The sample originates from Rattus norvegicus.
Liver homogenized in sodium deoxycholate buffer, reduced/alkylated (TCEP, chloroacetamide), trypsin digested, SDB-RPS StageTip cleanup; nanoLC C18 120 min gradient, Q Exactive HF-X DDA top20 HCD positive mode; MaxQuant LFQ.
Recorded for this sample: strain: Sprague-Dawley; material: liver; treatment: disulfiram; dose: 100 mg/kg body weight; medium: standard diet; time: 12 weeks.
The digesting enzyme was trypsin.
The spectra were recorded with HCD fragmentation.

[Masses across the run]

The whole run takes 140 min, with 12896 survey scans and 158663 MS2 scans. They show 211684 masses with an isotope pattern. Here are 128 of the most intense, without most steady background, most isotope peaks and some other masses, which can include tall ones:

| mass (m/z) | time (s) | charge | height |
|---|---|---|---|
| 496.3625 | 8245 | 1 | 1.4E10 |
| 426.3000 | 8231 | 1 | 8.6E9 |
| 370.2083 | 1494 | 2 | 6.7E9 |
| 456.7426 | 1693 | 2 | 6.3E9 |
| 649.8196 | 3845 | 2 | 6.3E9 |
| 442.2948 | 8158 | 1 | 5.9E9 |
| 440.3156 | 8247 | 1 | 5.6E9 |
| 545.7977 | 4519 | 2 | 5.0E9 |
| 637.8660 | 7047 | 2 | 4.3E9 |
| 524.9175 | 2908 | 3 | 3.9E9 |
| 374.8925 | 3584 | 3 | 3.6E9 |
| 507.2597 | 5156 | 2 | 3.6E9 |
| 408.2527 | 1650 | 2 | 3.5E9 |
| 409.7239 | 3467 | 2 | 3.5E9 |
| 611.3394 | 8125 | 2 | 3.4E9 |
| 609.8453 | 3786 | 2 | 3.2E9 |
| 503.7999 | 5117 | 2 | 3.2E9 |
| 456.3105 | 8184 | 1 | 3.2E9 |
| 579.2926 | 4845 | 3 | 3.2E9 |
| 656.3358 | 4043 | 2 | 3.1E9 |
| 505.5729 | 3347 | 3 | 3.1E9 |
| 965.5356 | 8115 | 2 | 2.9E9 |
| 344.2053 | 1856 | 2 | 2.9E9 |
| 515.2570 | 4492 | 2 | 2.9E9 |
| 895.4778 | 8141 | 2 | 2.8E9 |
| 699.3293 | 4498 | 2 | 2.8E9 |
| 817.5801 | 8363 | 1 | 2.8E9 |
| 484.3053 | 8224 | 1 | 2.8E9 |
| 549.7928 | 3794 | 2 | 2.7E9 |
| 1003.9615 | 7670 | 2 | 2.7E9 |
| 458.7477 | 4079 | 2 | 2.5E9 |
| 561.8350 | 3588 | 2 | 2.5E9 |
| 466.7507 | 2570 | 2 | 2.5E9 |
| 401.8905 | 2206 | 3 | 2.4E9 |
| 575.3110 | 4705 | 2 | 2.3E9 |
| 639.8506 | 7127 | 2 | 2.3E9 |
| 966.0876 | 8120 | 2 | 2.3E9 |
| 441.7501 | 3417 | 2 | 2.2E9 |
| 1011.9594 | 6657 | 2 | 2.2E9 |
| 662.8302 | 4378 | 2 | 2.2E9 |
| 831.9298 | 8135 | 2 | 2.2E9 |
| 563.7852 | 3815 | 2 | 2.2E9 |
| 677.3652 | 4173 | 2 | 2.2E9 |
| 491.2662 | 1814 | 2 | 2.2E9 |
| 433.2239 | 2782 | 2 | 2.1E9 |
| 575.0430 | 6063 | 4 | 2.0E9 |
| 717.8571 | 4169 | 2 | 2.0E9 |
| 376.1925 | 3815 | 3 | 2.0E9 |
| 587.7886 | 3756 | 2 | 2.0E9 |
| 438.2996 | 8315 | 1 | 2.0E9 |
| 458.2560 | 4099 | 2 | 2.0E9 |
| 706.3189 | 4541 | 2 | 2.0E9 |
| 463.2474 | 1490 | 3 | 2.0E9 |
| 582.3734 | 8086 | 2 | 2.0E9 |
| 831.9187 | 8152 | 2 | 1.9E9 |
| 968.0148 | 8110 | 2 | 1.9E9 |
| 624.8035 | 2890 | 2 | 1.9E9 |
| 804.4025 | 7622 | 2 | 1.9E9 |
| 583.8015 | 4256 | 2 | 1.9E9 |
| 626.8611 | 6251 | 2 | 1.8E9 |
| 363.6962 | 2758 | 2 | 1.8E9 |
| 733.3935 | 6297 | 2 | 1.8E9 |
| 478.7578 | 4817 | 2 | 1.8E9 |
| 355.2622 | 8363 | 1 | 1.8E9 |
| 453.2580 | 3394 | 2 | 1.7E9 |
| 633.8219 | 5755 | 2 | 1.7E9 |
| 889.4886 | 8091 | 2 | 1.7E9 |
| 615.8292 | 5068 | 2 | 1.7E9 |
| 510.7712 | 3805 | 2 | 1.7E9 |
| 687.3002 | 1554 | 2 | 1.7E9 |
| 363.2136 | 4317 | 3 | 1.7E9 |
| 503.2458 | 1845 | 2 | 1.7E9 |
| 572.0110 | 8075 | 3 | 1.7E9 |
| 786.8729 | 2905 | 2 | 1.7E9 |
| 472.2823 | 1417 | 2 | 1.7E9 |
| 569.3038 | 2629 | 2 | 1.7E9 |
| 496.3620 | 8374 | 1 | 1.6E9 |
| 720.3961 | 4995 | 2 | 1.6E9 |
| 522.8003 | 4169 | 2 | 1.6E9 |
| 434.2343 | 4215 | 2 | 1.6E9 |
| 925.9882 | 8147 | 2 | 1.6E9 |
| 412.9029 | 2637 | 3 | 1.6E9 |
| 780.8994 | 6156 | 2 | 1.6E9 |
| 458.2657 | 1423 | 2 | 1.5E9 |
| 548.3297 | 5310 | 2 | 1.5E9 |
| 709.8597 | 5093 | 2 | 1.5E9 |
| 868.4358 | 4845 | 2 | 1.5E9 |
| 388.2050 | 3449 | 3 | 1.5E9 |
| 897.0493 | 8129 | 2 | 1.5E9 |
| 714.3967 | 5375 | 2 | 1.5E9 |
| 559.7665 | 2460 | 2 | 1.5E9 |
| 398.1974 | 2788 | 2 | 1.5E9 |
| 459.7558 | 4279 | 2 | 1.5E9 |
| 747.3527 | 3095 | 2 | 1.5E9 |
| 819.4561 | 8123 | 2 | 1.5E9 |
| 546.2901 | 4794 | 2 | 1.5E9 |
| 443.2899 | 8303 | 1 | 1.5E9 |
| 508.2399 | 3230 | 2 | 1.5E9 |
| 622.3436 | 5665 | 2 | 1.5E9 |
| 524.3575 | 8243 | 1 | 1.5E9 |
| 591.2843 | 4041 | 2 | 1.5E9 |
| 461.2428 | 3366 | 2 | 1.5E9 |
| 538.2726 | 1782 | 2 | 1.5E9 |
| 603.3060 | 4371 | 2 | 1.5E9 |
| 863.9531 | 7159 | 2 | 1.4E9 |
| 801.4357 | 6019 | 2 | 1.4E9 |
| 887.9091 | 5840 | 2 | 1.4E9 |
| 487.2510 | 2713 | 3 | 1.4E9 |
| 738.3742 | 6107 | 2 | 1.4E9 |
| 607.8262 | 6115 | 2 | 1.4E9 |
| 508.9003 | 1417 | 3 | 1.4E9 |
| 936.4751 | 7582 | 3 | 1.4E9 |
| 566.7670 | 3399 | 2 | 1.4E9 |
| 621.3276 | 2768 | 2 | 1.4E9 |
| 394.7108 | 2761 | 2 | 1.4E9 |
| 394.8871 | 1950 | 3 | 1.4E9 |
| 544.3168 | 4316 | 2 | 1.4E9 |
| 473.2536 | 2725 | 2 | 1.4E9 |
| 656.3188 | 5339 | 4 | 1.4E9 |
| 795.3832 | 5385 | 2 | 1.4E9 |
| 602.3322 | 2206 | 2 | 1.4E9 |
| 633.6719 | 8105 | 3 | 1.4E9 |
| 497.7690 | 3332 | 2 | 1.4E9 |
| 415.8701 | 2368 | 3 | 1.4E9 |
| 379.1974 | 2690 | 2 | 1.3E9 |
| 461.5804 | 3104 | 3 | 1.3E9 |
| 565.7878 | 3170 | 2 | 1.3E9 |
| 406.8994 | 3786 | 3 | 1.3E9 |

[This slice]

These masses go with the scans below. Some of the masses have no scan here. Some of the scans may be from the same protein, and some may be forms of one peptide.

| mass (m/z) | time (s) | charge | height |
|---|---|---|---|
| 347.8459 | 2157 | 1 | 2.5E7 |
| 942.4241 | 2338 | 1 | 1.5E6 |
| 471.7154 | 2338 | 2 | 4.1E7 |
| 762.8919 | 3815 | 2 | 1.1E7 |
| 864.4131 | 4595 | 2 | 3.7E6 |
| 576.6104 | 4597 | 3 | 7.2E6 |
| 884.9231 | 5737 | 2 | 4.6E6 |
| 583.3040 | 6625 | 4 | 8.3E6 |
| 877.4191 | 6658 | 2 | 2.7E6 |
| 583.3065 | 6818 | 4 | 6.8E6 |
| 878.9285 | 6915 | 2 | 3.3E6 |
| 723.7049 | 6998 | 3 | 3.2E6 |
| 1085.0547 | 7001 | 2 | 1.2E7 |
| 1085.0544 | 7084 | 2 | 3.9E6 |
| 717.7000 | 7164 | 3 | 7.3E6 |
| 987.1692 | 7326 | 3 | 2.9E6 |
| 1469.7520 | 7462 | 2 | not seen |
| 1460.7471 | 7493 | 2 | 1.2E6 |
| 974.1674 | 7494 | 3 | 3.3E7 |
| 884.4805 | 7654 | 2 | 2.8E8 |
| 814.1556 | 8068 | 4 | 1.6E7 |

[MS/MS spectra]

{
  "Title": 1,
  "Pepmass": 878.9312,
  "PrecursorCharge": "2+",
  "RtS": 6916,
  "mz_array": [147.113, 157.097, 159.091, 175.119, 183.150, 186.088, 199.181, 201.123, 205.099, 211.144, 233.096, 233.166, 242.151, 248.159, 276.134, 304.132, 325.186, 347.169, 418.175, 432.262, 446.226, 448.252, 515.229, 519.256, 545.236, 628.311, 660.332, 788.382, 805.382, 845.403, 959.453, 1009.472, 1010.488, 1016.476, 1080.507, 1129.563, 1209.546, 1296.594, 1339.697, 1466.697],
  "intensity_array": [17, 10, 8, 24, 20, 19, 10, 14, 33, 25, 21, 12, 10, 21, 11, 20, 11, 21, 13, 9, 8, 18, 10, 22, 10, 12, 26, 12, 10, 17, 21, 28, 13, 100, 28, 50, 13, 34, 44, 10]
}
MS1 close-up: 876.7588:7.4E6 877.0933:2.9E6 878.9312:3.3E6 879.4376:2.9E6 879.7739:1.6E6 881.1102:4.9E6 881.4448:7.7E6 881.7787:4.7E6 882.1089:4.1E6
Matched peaks: {"y1": 175.119, "y4": 448.252, "y6": 660.332, "y8": 788.382, "y9": 845.403, "y10": 959.453, "y11": 1016.476, "y12": 1129.563, "y14": 1339.697, "b2": 233.096, "b3": 304.132, "b4": 418.175, "b5": 515.229, "b6": 628.311, "b11-17": 1009.472, "b12-17": 1080.507, "a2": 205.099, "a3": 276.134, "int(PI-28)": 183.150, "int(AN)": 186.088, "int(PI)": 211.144, "int(NPI)": 325.186}
Candidates:
#1 TMANPIIGNGGAPDTTAR (0.90)
Source protein: Carbamoyl-phosphate synthase [ammonia], mitochondrial (Cps1, P07756)

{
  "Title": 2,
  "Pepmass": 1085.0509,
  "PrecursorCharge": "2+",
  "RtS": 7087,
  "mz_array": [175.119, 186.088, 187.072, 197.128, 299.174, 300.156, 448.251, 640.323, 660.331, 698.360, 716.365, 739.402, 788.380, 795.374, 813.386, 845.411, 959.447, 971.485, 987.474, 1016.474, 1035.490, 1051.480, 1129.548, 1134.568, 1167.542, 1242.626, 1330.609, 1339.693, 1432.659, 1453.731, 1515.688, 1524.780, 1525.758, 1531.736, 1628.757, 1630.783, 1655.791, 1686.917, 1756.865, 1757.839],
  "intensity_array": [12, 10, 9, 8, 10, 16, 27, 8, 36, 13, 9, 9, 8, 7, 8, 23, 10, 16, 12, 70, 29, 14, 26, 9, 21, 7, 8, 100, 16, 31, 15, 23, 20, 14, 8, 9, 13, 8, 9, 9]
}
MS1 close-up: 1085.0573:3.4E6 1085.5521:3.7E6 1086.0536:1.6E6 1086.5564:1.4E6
Against scan 1, the neutral mass is about 412.24 Da heavier. The peaks in common include that scan's y4, y6, y8, y9, y10, y11, y12 and y14. Moved by the same mass: that scan's b3 to 716.365 (b7 here).
Matched peaks: {"y1": 175.119, "y4": 448.251, "y6": 660.331, "y8": 788.380, "y9": 845.411, "y10": 959.447, "y11": 1016.474, "y12": 1129.548, "y13": 1242.626, "y14": 1339.693, "y15": 1453.731, "y16": 1524.780, "y17": 1655.791, "y18": 1756.865, "b2": 187.072, "b3": 300.156, "b7": 716.365, "b7-18": 698.360, "b8-17": 813.386, "int(AN)": 186.088}
Candidates:
#1 GQ(+0.98)ILTMANPIIGNGGAPDTTAR (0.95)
Source protein: Carbamoyl-phosphate synthase [ammonia], mitochondrial (Cps1, P07756)

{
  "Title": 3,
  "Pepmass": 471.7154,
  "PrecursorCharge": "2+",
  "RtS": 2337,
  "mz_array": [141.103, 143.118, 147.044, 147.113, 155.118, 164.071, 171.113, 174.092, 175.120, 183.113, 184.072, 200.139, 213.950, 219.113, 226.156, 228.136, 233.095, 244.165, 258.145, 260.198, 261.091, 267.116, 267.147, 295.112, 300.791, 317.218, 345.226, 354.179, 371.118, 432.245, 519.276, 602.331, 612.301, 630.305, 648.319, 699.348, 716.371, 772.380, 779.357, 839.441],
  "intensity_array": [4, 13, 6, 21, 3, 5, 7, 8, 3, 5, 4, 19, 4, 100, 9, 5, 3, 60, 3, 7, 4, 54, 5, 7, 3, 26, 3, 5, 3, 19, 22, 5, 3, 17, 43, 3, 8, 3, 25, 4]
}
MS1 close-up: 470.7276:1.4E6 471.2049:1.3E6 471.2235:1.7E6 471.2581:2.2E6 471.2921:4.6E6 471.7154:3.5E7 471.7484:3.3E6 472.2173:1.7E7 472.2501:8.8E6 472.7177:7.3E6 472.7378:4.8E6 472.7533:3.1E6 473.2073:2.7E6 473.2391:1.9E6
Matched peaks: {"y1": 147.113, "y2": 260.198, "y3": 317.218, "y4": 432.245, "y5": 519.276, "y6": 648.319, "y7": 779.357, "b2": 295.112, "y6-18": 630.305, "a2": 267.116, "int(GI-28)": 143.118, "int(GI)": 171.113, "int(ME-28)": 233.095, "int(ME)": 261.091}
Candidates:
#1 YMESDGIK (0.99)
Source protein: Carbamoyl-phosphate synthase [ammonia], mitochondrial (Cps1, P07756)

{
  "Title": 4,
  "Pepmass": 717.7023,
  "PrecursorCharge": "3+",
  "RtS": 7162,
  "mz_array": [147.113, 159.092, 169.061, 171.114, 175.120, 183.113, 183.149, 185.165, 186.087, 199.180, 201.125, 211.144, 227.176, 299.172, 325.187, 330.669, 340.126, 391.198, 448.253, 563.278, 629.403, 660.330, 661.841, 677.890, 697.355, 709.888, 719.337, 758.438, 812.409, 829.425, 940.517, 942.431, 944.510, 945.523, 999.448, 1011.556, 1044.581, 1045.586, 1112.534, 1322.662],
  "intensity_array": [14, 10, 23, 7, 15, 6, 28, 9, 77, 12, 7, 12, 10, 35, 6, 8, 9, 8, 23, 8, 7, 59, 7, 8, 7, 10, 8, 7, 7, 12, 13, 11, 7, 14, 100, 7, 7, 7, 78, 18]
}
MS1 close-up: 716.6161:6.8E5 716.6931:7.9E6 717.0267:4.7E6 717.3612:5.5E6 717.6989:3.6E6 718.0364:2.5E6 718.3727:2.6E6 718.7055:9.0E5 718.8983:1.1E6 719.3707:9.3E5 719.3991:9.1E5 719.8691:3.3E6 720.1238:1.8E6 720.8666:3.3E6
Matched peaks: {"y1": 175.120, "y4": 448.253, "y5": 563.278, "y6": 660.330, "y6^2+": 330.669, "y10": 942.431, "y11": 999.448, "y12": 1112.534, "y14": 1322.662, "y14^2+": 661.841, "b2": 186.087, "b3": 299.172, "b8": 829.425, "b2-17": 169.061, "int(IG)": 171.114, "int(PI-28)": 183.149, "int(IL-28)": 199.180, "int(PI)": 211.144, "int(IL)": 227.176, "int(NPI)": 325.187}
Candidates:
#1 GQILTMANPIIGN(-17.03)GGAPDTTAR (0.35)
Source protein: Carbamoyl-phosphate synthase [ammonia], mitochondrial (Cps1, P07756), if the peptide is right

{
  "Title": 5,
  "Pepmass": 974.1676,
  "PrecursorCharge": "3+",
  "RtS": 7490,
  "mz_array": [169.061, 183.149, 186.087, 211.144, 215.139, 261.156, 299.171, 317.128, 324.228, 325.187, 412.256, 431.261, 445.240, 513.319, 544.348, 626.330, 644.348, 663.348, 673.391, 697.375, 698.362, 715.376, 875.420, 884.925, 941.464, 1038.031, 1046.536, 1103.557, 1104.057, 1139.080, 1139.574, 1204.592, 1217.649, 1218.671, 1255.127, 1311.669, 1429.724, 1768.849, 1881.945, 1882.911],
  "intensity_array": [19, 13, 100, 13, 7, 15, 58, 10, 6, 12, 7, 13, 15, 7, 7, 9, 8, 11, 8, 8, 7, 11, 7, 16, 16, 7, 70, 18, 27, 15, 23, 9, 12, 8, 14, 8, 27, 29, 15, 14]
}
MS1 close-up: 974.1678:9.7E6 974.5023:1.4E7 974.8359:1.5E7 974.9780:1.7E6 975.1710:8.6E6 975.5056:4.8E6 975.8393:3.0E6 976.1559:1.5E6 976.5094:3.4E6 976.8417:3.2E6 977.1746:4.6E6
Matched peaks: {"y2": 261.156, "y4": 431.261, "y5": 544.348, "y6": 673.391, "y11": 1217.649, "y13": 1429.724, "y18": 1768.849, "y18^2+": 884.925, "y19": 1881.945, "y19^2+": 941.464, "y21^2+": 1046.536, "y22^2+": 1103.557, "y23^2+": 1139.080, "y24^2+": 1204.592, "y25^2+": 1255.127, "y26^2+": 1311.669, "b2": 186.087, "b3": 299.171, "b4": 412.256, "b6": 644.348, "b7": 715.376, "y21-17^2+": 1038.031, "b2-17": 169.061, "b6-18": 626.330, "b7-18": 697.375, "b7-17": 698.362, "int(PI-28)": 183.149, "int(PI)": 211.144, "int(LT)": 215.139, "int(MAN)": 317.128, "int(PII)": 324.228, "int(NPI)": 325.187, "y22^2+ isotope": 1104.057, "y23^2+ isotope": 1139.574}
Candidates:
#1 GQILTMANPIIGN(-17.03)GGAPDTTARDELGLNK (0.70)
Source protein: Carbamoyl-phosphate synthase [ammonia], mitochondrial (Cps1, P07756), if the peptide is right

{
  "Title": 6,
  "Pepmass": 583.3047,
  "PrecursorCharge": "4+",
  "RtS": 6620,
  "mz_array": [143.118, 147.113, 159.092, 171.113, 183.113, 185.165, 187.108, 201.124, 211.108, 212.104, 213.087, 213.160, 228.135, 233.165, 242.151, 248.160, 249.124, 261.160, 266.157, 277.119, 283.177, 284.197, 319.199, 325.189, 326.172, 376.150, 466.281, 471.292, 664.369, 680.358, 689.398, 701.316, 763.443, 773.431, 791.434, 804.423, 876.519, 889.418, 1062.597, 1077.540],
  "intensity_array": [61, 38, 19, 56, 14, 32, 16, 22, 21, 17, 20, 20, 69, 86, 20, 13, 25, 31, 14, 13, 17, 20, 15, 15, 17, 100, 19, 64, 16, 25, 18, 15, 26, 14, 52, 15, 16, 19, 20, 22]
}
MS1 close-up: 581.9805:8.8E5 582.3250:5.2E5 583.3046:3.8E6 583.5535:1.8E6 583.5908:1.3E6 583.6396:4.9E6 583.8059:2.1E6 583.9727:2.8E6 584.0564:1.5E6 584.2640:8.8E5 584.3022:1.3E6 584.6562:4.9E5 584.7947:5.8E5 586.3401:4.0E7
Matched peaks: {"y1": 147.113, "y2": 248.160, "y3": 319.199, "y14^2+": 889.418, "b2": 171.113, "b3": 228.135, "a2": 143.118, "int(AGL)": 242.151, "int(GLL)": 284.197, "Imm-W": 159.092}
Candidates:
#1 VAGLLVLNYSHDYNHW(+15.99)LATK (0.30)
Source protein: Carbamoyl-phosphate synthase [ammonia], mitochondrial (Cps1, P07756), if the peptide is right

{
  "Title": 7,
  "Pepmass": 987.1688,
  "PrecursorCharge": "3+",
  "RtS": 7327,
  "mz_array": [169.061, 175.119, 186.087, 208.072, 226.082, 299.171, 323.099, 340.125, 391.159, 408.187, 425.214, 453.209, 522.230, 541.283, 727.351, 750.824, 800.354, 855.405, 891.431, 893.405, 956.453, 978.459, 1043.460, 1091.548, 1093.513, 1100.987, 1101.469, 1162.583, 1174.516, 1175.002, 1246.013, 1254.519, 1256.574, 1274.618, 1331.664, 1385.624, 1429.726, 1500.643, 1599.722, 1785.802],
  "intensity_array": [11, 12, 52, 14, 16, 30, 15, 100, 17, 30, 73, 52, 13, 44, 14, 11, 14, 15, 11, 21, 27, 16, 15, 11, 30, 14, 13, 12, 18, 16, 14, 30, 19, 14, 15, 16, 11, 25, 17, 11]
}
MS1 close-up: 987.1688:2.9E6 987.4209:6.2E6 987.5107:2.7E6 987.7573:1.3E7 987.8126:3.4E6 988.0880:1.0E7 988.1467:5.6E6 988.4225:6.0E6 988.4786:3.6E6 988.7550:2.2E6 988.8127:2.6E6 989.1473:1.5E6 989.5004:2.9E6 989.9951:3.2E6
Matched peaks: {"y25^2+": 1274.618, "b2": 186.087, "b3": 299.171, "b2-17": 169.061}
Candidates:
#1 GQILTMANPIIGNGGAPDTTARDELGLNK and a sodium ion in place of a proton (+21.982 Da), position not fixed by the fragments (0.40)
Source protein: Carbamoyl-phosphate synthase [ammonia], mitochondrial (Cps1, P07756), if the peptide is right

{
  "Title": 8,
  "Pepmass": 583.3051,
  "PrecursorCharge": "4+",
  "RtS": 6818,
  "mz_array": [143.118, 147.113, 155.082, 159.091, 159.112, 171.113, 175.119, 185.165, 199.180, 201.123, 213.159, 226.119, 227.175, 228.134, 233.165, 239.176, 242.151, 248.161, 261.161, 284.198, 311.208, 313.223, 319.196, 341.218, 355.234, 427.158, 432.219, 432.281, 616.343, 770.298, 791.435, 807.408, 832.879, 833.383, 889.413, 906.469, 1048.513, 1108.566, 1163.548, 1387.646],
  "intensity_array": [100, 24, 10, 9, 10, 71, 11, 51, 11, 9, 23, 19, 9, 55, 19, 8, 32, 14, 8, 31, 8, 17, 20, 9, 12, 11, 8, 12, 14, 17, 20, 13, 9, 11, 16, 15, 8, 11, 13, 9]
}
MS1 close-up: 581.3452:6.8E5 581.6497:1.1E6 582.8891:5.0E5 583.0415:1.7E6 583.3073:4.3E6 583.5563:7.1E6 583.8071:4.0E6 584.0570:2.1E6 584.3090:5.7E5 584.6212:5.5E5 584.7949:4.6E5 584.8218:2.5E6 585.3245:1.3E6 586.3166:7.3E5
Matched peaks: {"y1": 147.113, "y2": 248.161, "y3": 319.196, "y4": 432.281, "y8": 1048.513, "y9": 1163.548, "y11": 1387.646, "y13^2+": 832.879, "y14^2+": 889.413, "b2": 171.113, "b3": 228.134, "b4": 341.218, "y5-18": 616.343, "a2": 143.118, "a4": 313.223, "int(LV-28)": 185.165, "int(LL-28)": 199.180, "int(LV)": 213.159, "int(LL)": 227.175, "int(AGL)": 242.151, "int(GLL)": 284.198, "int(AGLL)": 355.234, "Imm-W": 159.091, "y13^2+ isotope": 833.383}
Candidates:
#1 VAGLLVLNYSHDYNHW(+15.99)LATK (0.65)
#2 VAGLLVLNYSHDYNH(+15.99)WLATK (0.05)
The doubt is over which residue is modified.
Source protein: Carbamoyl-phosphate synthase [ammonia], mitochondrial (Cps1, P07756), if the peptide is right

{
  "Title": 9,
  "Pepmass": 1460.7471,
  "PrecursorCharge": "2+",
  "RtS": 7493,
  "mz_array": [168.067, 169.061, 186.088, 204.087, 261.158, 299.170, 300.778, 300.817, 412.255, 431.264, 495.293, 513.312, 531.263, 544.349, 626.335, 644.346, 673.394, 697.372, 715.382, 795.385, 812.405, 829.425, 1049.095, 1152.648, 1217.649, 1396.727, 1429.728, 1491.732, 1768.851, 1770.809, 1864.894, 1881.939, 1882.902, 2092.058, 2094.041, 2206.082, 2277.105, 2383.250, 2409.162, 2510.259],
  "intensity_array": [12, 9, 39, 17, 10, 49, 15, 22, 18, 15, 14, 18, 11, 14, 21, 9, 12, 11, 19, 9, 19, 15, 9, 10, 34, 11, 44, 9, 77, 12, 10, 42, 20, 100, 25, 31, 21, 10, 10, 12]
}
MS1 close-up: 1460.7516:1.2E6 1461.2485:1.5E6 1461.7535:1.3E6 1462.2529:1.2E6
Matched peaks: {"y2": 261.158, "y4": 431.264, "y5": 544.349, "y6": 673.394, "y11": 1217.649, "y13": 1429.728, "y18": 1768.851, "y19": 1881.939, "y21": 2092.058, "y22": 2206.082, "b2": 186.088, "b3": 299.170, "b4": 412.255, "b5": 513.312, "b6": 644.346, "b7": 715.382, "b8": 829.425, "b11": 1152.648, "y19-17": 1864.894, "b2-17": 169.061, "b5-18": 495.293, "b6-18": 626.335, "b7-18": 697.372, "b8-17": 812.405}
Candidates:
#1 GQILTMANPIIGN(-17.03)GGAPDTTARDELGLNK (0.70)
Source protein: Carbamoyl-phosphate synthase [ammonia], mitochondrial (Cps1, P07756), if the peptide is right

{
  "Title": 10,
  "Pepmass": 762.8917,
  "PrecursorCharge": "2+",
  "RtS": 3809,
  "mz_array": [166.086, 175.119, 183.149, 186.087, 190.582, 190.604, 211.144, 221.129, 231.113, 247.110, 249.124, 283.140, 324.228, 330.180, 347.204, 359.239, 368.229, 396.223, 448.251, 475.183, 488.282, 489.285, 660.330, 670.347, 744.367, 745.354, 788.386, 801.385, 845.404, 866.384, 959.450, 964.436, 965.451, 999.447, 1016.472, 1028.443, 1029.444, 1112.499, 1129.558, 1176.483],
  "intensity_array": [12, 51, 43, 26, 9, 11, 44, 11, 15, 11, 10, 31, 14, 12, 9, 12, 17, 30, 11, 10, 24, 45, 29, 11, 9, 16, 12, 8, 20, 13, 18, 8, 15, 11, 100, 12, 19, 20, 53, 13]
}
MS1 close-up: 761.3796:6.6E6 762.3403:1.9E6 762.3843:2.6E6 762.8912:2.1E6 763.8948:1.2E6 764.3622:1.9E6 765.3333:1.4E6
Relative to scan 1, this peptide measures about 232.08 Da lighter. Shared peaks include that scan's y1, y4, y6, y8, y9, y10, y11 and y12. Shifted by that mass: that scan's b6 to 396.223 (b4 here).
Matched peaks: {"y1": 175.119, "y3": 347.204, "y4": 448.251, "y6": 660.330, "y8": 788.386, "y9": 845.404, "y10": 959.450, "y11": 1016.472, "y12": 1129.558, "y14^2+": 670.347, "b2": 186.087, "b3": 283.140, "b4": 396.223, "y3-17": 330.180, "y11-17": 999.447, "a4": 368.229, "int(PI-28)": 183.149, "int(PI)": 211.144, "int(PII)": 324.228}
Candidates:
#1 ANPIIGNGGAPDTTAR (0.99)
Source protein: Carbamoyl-phosphate synthase [ammonia], mitochondrial (Cps1, P07756)

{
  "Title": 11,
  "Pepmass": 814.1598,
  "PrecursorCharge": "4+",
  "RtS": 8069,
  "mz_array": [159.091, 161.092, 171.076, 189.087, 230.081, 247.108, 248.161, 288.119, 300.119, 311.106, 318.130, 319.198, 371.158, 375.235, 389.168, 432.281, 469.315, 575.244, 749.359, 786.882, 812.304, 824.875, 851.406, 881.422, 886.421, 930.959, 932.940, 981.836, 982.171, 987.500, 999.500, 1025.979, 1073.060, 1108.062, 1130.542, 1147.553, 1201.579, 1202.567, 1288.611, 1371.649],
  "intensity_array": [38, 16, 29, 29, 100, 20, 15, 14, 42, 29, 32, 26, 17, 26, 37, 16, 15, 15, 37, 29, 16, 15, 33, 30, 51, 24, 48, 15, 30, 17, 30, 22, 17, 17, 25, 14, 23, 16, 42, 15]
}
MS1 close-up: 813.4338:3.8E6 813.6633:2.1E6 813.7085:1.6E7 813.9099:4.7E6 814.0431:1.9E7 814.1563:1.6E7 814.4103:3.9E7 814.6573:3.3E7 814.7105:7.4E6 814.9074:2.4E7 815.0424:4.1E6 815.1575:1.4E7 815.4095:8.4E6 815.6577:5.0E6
Matched peaks: {"y2": 248.161, "y3": 319.198, "y4": 432.281, "y9": 1147.553, "y11": 1371.649, "y13^2+": 824.875, "y14^2+": 881.422, "y15^2+": 930.959, "y16^2+": 987.500, "y19^2+": 1108.062, "y26^3+": 981.836, "b2": 311.106, "b7": 812.304, "y9-17": 1130.542, "b2-64": 247.108, "Imm-W": 159.091, "y26^3+ isotope": 982.171}
Candidates:
#1 YM(+15.99)ESDGIKVAGLLVLNYSHDYNHWLATK (0.90)
Source protein: Carbamoyl-phosphate synthase [ammonia], mitochondrial (Cps1, P07756)

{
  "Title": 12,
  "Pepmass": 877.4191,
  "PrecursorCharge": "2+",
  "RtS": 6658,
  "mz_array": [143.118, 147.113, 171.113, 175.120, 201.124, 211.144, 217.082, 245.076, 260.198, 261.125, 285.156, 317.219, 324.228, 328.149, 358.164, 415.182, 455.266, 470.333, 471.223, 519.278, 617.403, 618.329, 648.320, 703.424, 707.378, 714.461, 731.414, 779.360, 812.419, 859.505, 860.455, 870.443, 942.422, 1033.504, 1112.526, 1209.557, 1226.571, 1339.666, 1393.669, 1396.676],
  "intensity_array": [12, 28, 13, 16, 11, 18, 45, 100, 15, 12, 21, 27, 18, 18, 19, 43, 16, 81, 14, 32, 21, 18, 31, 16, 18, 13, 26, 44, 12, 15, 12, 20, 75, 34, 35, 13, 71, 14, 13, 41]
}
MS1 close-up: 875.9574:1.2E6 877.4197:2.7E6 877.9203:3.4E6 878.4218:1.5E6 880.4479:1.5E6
Relative to scan 3, this peptide measures about 811.41 Da heavier. Recurring here: that scan's y1, y2, y3, y5, y6 and y7.
Matched peaks: {"y1": 147.113, "y2": 260.198, "y3": 317.219, "y5": 519.278, "y6": 648.320, "y7": 779.360, "y8": 942.422, "y9": 1112.526, "y10": 1226.571, "y11": 1339.666, "y12": 1396.676, "b2": 245.076, "b3": 358.164, "b4": 415.182, "b7": 812.419, "y10-17": 1209.557, "a2": 217.082, "int(LG)": 171.113, "int(NK(+42.01))": 285.156, "Imm-K(ac)": 143.118}
Candidates:
#1 DELGLNK(+42.01)YMESDGIK (0.90)
Source protein: Carbamoyl-phosphate synthase [ammonia], mitochondrial (Cps1, P07756)

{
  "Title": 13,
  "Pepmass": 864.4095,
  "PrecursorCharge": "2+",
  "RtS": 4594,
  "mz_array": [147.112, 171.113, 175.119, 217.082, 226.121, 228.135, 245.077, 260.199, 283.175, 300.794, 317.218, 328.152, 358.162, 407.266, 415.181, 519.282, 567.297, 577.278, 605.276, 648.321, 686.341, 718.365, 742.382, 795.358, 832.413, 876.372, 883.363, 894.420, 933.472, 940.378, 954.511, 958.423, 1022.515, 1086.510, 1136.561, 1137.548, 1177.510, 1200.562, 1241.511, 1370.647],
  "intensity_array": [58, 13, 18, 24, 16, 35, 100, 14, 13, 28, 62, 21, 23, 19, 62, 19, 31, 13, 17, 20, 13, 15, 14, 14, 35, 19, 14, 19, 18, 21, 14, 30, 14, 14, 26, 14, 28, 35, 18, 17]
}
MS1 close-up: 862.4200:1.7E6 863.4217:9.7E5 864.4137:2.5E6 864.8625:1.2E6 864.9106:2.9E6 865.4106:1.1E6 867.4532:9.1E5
Against scan 12, this peptide measures about 26.02 Da lighter. Recurring here: scan 12's b2, b3, b4, y1, y2, y3, y5 and y6. Shifted by that mass: scan 12's y9 to 1086.510, y10 to 1200.562, y12 to 1370.647.
Matched peaks: {"y1": 147.112, "y2": 260.199, "y3": 317.218, "y5": 519.282, "y6": 648.321, "y7": 795.358, "y8": 958.423, "y9": 1086.510, "y10": 1200.562, "y12": 1370.647, "y13^2+": 742.382, "b2": 245.077, "b3": 358.162, "b4": 415.181, "b8": 933.472, "b10^2+": 605.276, "y8-64": 894.420, "y9-64": 1022.515, "y10-64": 1136.561, "a2": 217.082, "parent-64^2+": 832.413, "int(LG)": 171.113, "int(LN)": 228.135}
Candidates:
#1 DELGLNKYM(+15.99)ESDGIK (0.99)
Source protein: Carbamoyl-phosphate synthase [ammonia], mitochondrial (Cps1, P07756)

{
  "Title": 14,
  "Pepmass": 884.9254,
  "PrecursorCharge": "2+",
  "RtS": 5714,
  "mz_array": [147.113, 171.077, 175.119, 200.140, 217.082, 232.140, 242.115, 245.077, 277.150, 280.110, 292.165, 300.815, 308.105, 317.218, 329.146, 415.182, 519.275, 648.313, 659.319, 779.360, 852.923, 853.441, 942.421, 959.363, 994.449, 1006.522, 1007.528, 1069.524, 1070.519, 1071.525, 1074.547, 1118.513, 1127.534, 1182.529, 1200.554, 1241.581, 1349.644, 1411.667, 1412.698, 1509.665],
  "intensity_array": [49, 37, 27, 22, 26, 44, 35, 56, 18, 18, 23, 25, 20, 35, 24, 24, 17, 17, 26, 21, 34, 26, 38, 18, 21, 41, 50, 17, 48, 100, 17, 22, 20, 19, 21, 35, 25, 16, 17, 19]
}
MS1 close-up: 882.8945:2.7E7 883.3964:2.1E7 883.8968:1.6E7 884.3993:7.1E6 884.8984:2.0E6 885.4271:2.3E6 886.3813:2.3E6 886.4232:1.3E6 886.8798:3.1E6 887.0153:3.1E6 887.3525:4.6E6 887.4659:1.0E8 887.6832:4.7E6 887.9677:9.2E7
Relative to scan 12, the neutral mass is about 15.01 Da heavier. Recurring here: that scan's b2, b4, y1, y3, y5, y6, y7 and y8. Shifted by that mass: that scan's y9 to 1127.534, y10 to 1241.581.
Matched peaks: {"y1": 147.113, "y3": 317.218, "y5": 519.275, "y6": 648.313, "y7": 779.360, "y8": 942.421, "y9": 1127.534, "y10": 1241.581, "b2": 245.077, "b4": 415.182, "b13": 1509.665, "a2": 217.082}
Candidates:
#1 DELGLNK(+57.02)YMESDGIK (0.75)
Source protein: Carbamoyl-phosphate synthase [ammonia], mitochondrial (Cps1, P07756), if the peptide is right

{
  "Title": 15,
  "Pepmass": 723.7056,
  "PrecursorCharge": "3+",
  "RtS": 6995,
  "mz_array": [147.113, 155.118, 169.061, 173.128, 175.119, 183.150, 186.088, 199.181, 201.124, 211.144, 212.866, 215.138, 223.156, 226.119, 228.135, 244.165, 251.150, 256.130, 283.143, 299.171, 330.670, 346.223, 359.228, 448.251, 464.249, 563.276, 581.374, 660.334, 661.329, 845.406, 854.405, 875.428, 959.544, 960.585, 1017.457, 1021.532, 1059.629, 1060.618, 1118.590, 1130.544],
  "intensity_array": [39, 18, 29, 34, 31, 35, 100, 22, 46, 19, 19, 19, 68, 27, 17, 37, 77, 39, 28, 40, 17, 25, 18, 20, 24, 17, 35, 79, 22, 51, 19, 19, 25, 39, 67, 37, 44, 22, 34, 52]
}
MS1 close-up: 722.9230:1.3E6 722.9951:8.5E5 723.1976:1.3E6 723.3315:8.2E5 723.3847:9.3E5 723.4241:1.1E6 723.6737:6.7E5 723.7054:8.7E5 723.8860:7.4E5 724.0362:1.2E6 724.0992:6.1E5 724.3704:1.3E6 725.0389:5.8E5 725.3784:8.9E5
The same neutral mass as scan 2, at another charge, but 2 min earlier. A modification may sit on another residue here, which would move the fragments between the two sites. Recurring here: scan 2's y1, y4, y6 and y9.
Matched peaks: {"y1": 175.119, "y4": 448.251, "y5": 563.276, "y6": 660.334, "y6^2+": 330.670, "y9": 845.406, "y11": 1017.457, "y12": 1130.544, "b2": 186.088, "b3": 299.171, "b2-17": 169.061, "int(GAP)": 226.119}
Candidates:
#1 GQILTMANPIIGN(+0.98)GGAPDTTAR (0.90)
Source protein: Carbamoyl-phosphate synthase [ammonia], mitochondrial (Cps1, P07756)

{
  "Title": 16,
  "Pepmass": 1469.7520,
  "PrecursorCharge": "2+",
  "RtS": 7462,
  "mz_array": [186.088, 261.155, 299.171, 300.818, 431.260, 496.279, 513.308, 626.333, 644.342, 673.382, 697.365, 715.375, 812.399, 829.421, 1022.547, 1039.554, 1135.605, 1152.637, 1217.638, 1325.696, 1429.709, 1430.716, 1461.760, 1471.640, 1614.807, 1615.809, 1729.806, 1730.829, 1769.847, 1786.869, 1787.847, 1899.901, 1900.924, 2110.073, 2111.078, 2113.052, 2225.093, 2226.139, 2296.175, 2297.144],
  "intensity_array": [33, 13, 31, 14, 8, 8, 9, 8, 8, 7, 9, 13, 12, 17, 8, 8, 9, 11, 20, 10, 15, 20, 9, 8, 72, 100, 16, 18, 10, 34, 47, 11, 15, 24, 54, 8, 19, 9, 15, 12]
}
Compared with scan 15, this peptide measures about 769.39 Da heavier. The peaks in common include that scan's b2 and b3. Shifted by that mass: scan 15's y4 to 1217.638 (y11 here), y6 to 1429.709 (y13 here), y9 to 1614.807 (y16 here), y11 to 1786.869 (y18 here).
Matched peaks: {"y2": 261.155, "y4": 431.260, "y6": 673.382, "y11": 1217.638, "y13": 1429.709, "y16": 1614.807, "y17": 1729.806, "y18": 1786.869, "y21": 2110.073, "b2": 186.088, "b3": 299.171, "b5": 513.308, "b6": 644.342, "b7": 715.375, "b8": 829.421, "b10": 1039.554, "b11": 1152.637, "y18-17": 1769.847, "b5-17": 496.279, "b6-18": 626.333, "b7-18": 697.365, "b8-17": 812.399, "b10-17": 1022.547, "b11-17": 1135.605, "y13 isotope": 1430.716, "y16 isotope": 1615.809, "y21 isotope": 2111.078}
Candidates:
#1 GQILTMANPIIGN(+0.98)GGAPDTTARDELGLNK (0.98)
Source protein: Carbamoyl-phosphate synthase [ammonia], mitochondrial (Cps1, P07756)

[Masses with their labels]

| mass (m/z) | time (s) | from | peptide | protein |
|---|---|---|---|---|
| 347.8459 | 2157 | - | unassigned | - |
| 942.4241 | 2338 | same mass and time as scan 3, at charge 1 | YMESDGIK | Cps1 |
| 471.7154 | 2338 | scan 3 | YMESDGIK | Cps1 |
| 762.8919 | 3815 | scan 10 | ANPIIGNGGAPDTTAR | Cps1 |
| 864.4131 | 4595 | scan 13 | DELGLNKYM(+15.99)ESDGIK | Cps1 |
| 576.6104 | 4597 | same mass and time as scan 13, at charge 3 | DELGLNKYM(+15.99)ESDGIK | Cps1 |
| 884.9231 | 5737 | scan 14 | DELGLNK(+57.02)YMESDGIK (uncertain) | Cps1, if the peptide is right |
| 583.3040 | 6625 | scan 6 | VAGLLVLNYSHDYNHW(+15.99)LATK (only a guess) | Cps1, if the peptide is right |
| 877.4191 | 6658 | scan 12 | DELGLNK(+42.01)YMESDGIK | Cps1 |
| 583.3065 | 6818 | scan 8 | VAGLLVLNYSHDYNHW(+15.99)LATK (uncertain) | Cps1, if the peptide is right |
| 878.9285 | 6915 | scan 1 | TMANPIIGNGGAPDTTAR | Cps1 |
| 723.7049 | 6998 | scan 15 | GQILTMANPIIGN(+0.98)GGAPDTTAR | Cps1 |
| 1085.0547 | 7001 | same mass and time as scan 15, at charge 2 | GQILTMANPIIGN(+0.98)GGAPDTTAR | Cps1 |
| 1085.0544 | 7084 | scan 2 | GQ(+0.98)ILTMANPIIGNGGAPDTTAR | Cps1 |
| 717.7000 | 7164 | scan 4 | GQILTMANPIIGN(-17.03)GGAPDTTAR (only a guess) | Cps1, if the peptide is right |
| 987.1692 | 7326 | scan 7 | GQILTMANPIIGNGGAPDTTARDELGLNK + a sodium ion in place of a proton (+21.982 Da) (site open) (only a guess) | Cps1, if the peptide is right |
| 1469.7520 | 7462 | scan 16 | GQILTMANPIIGN(+0.98)GGAPDTTARDELGLNK | Cps1 |
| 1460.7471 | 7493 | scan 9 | GQILTMANPIIGN(-17.03)GGAPDTTARDELGLNK (uncertain) | Cps1, if the peptide is right |
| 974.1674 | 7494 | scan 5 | GQILTMANPIIGN(-17.03)GGAPDTTARDELGLNK (uncertain) | Cps1, if the peptide is right |
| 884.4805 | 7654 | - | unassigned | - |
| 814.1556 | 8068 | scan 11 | YM(+15.99)ESDGIKVAGLLVLNYSHDYNHWLATK | Cps1 |

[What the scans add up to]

- Scans 1, 2, 3, 10, 11, 12, 13, 15 and 16: 7 peptides of Carbamoyl-phosphate synthase [ammonia], mitochondrial (Cps1, P07756). These scans cover residues 91-147 of its 1500 residues. Scans 4, 5, 6, 7, 8, 9 and 14 may belong here too.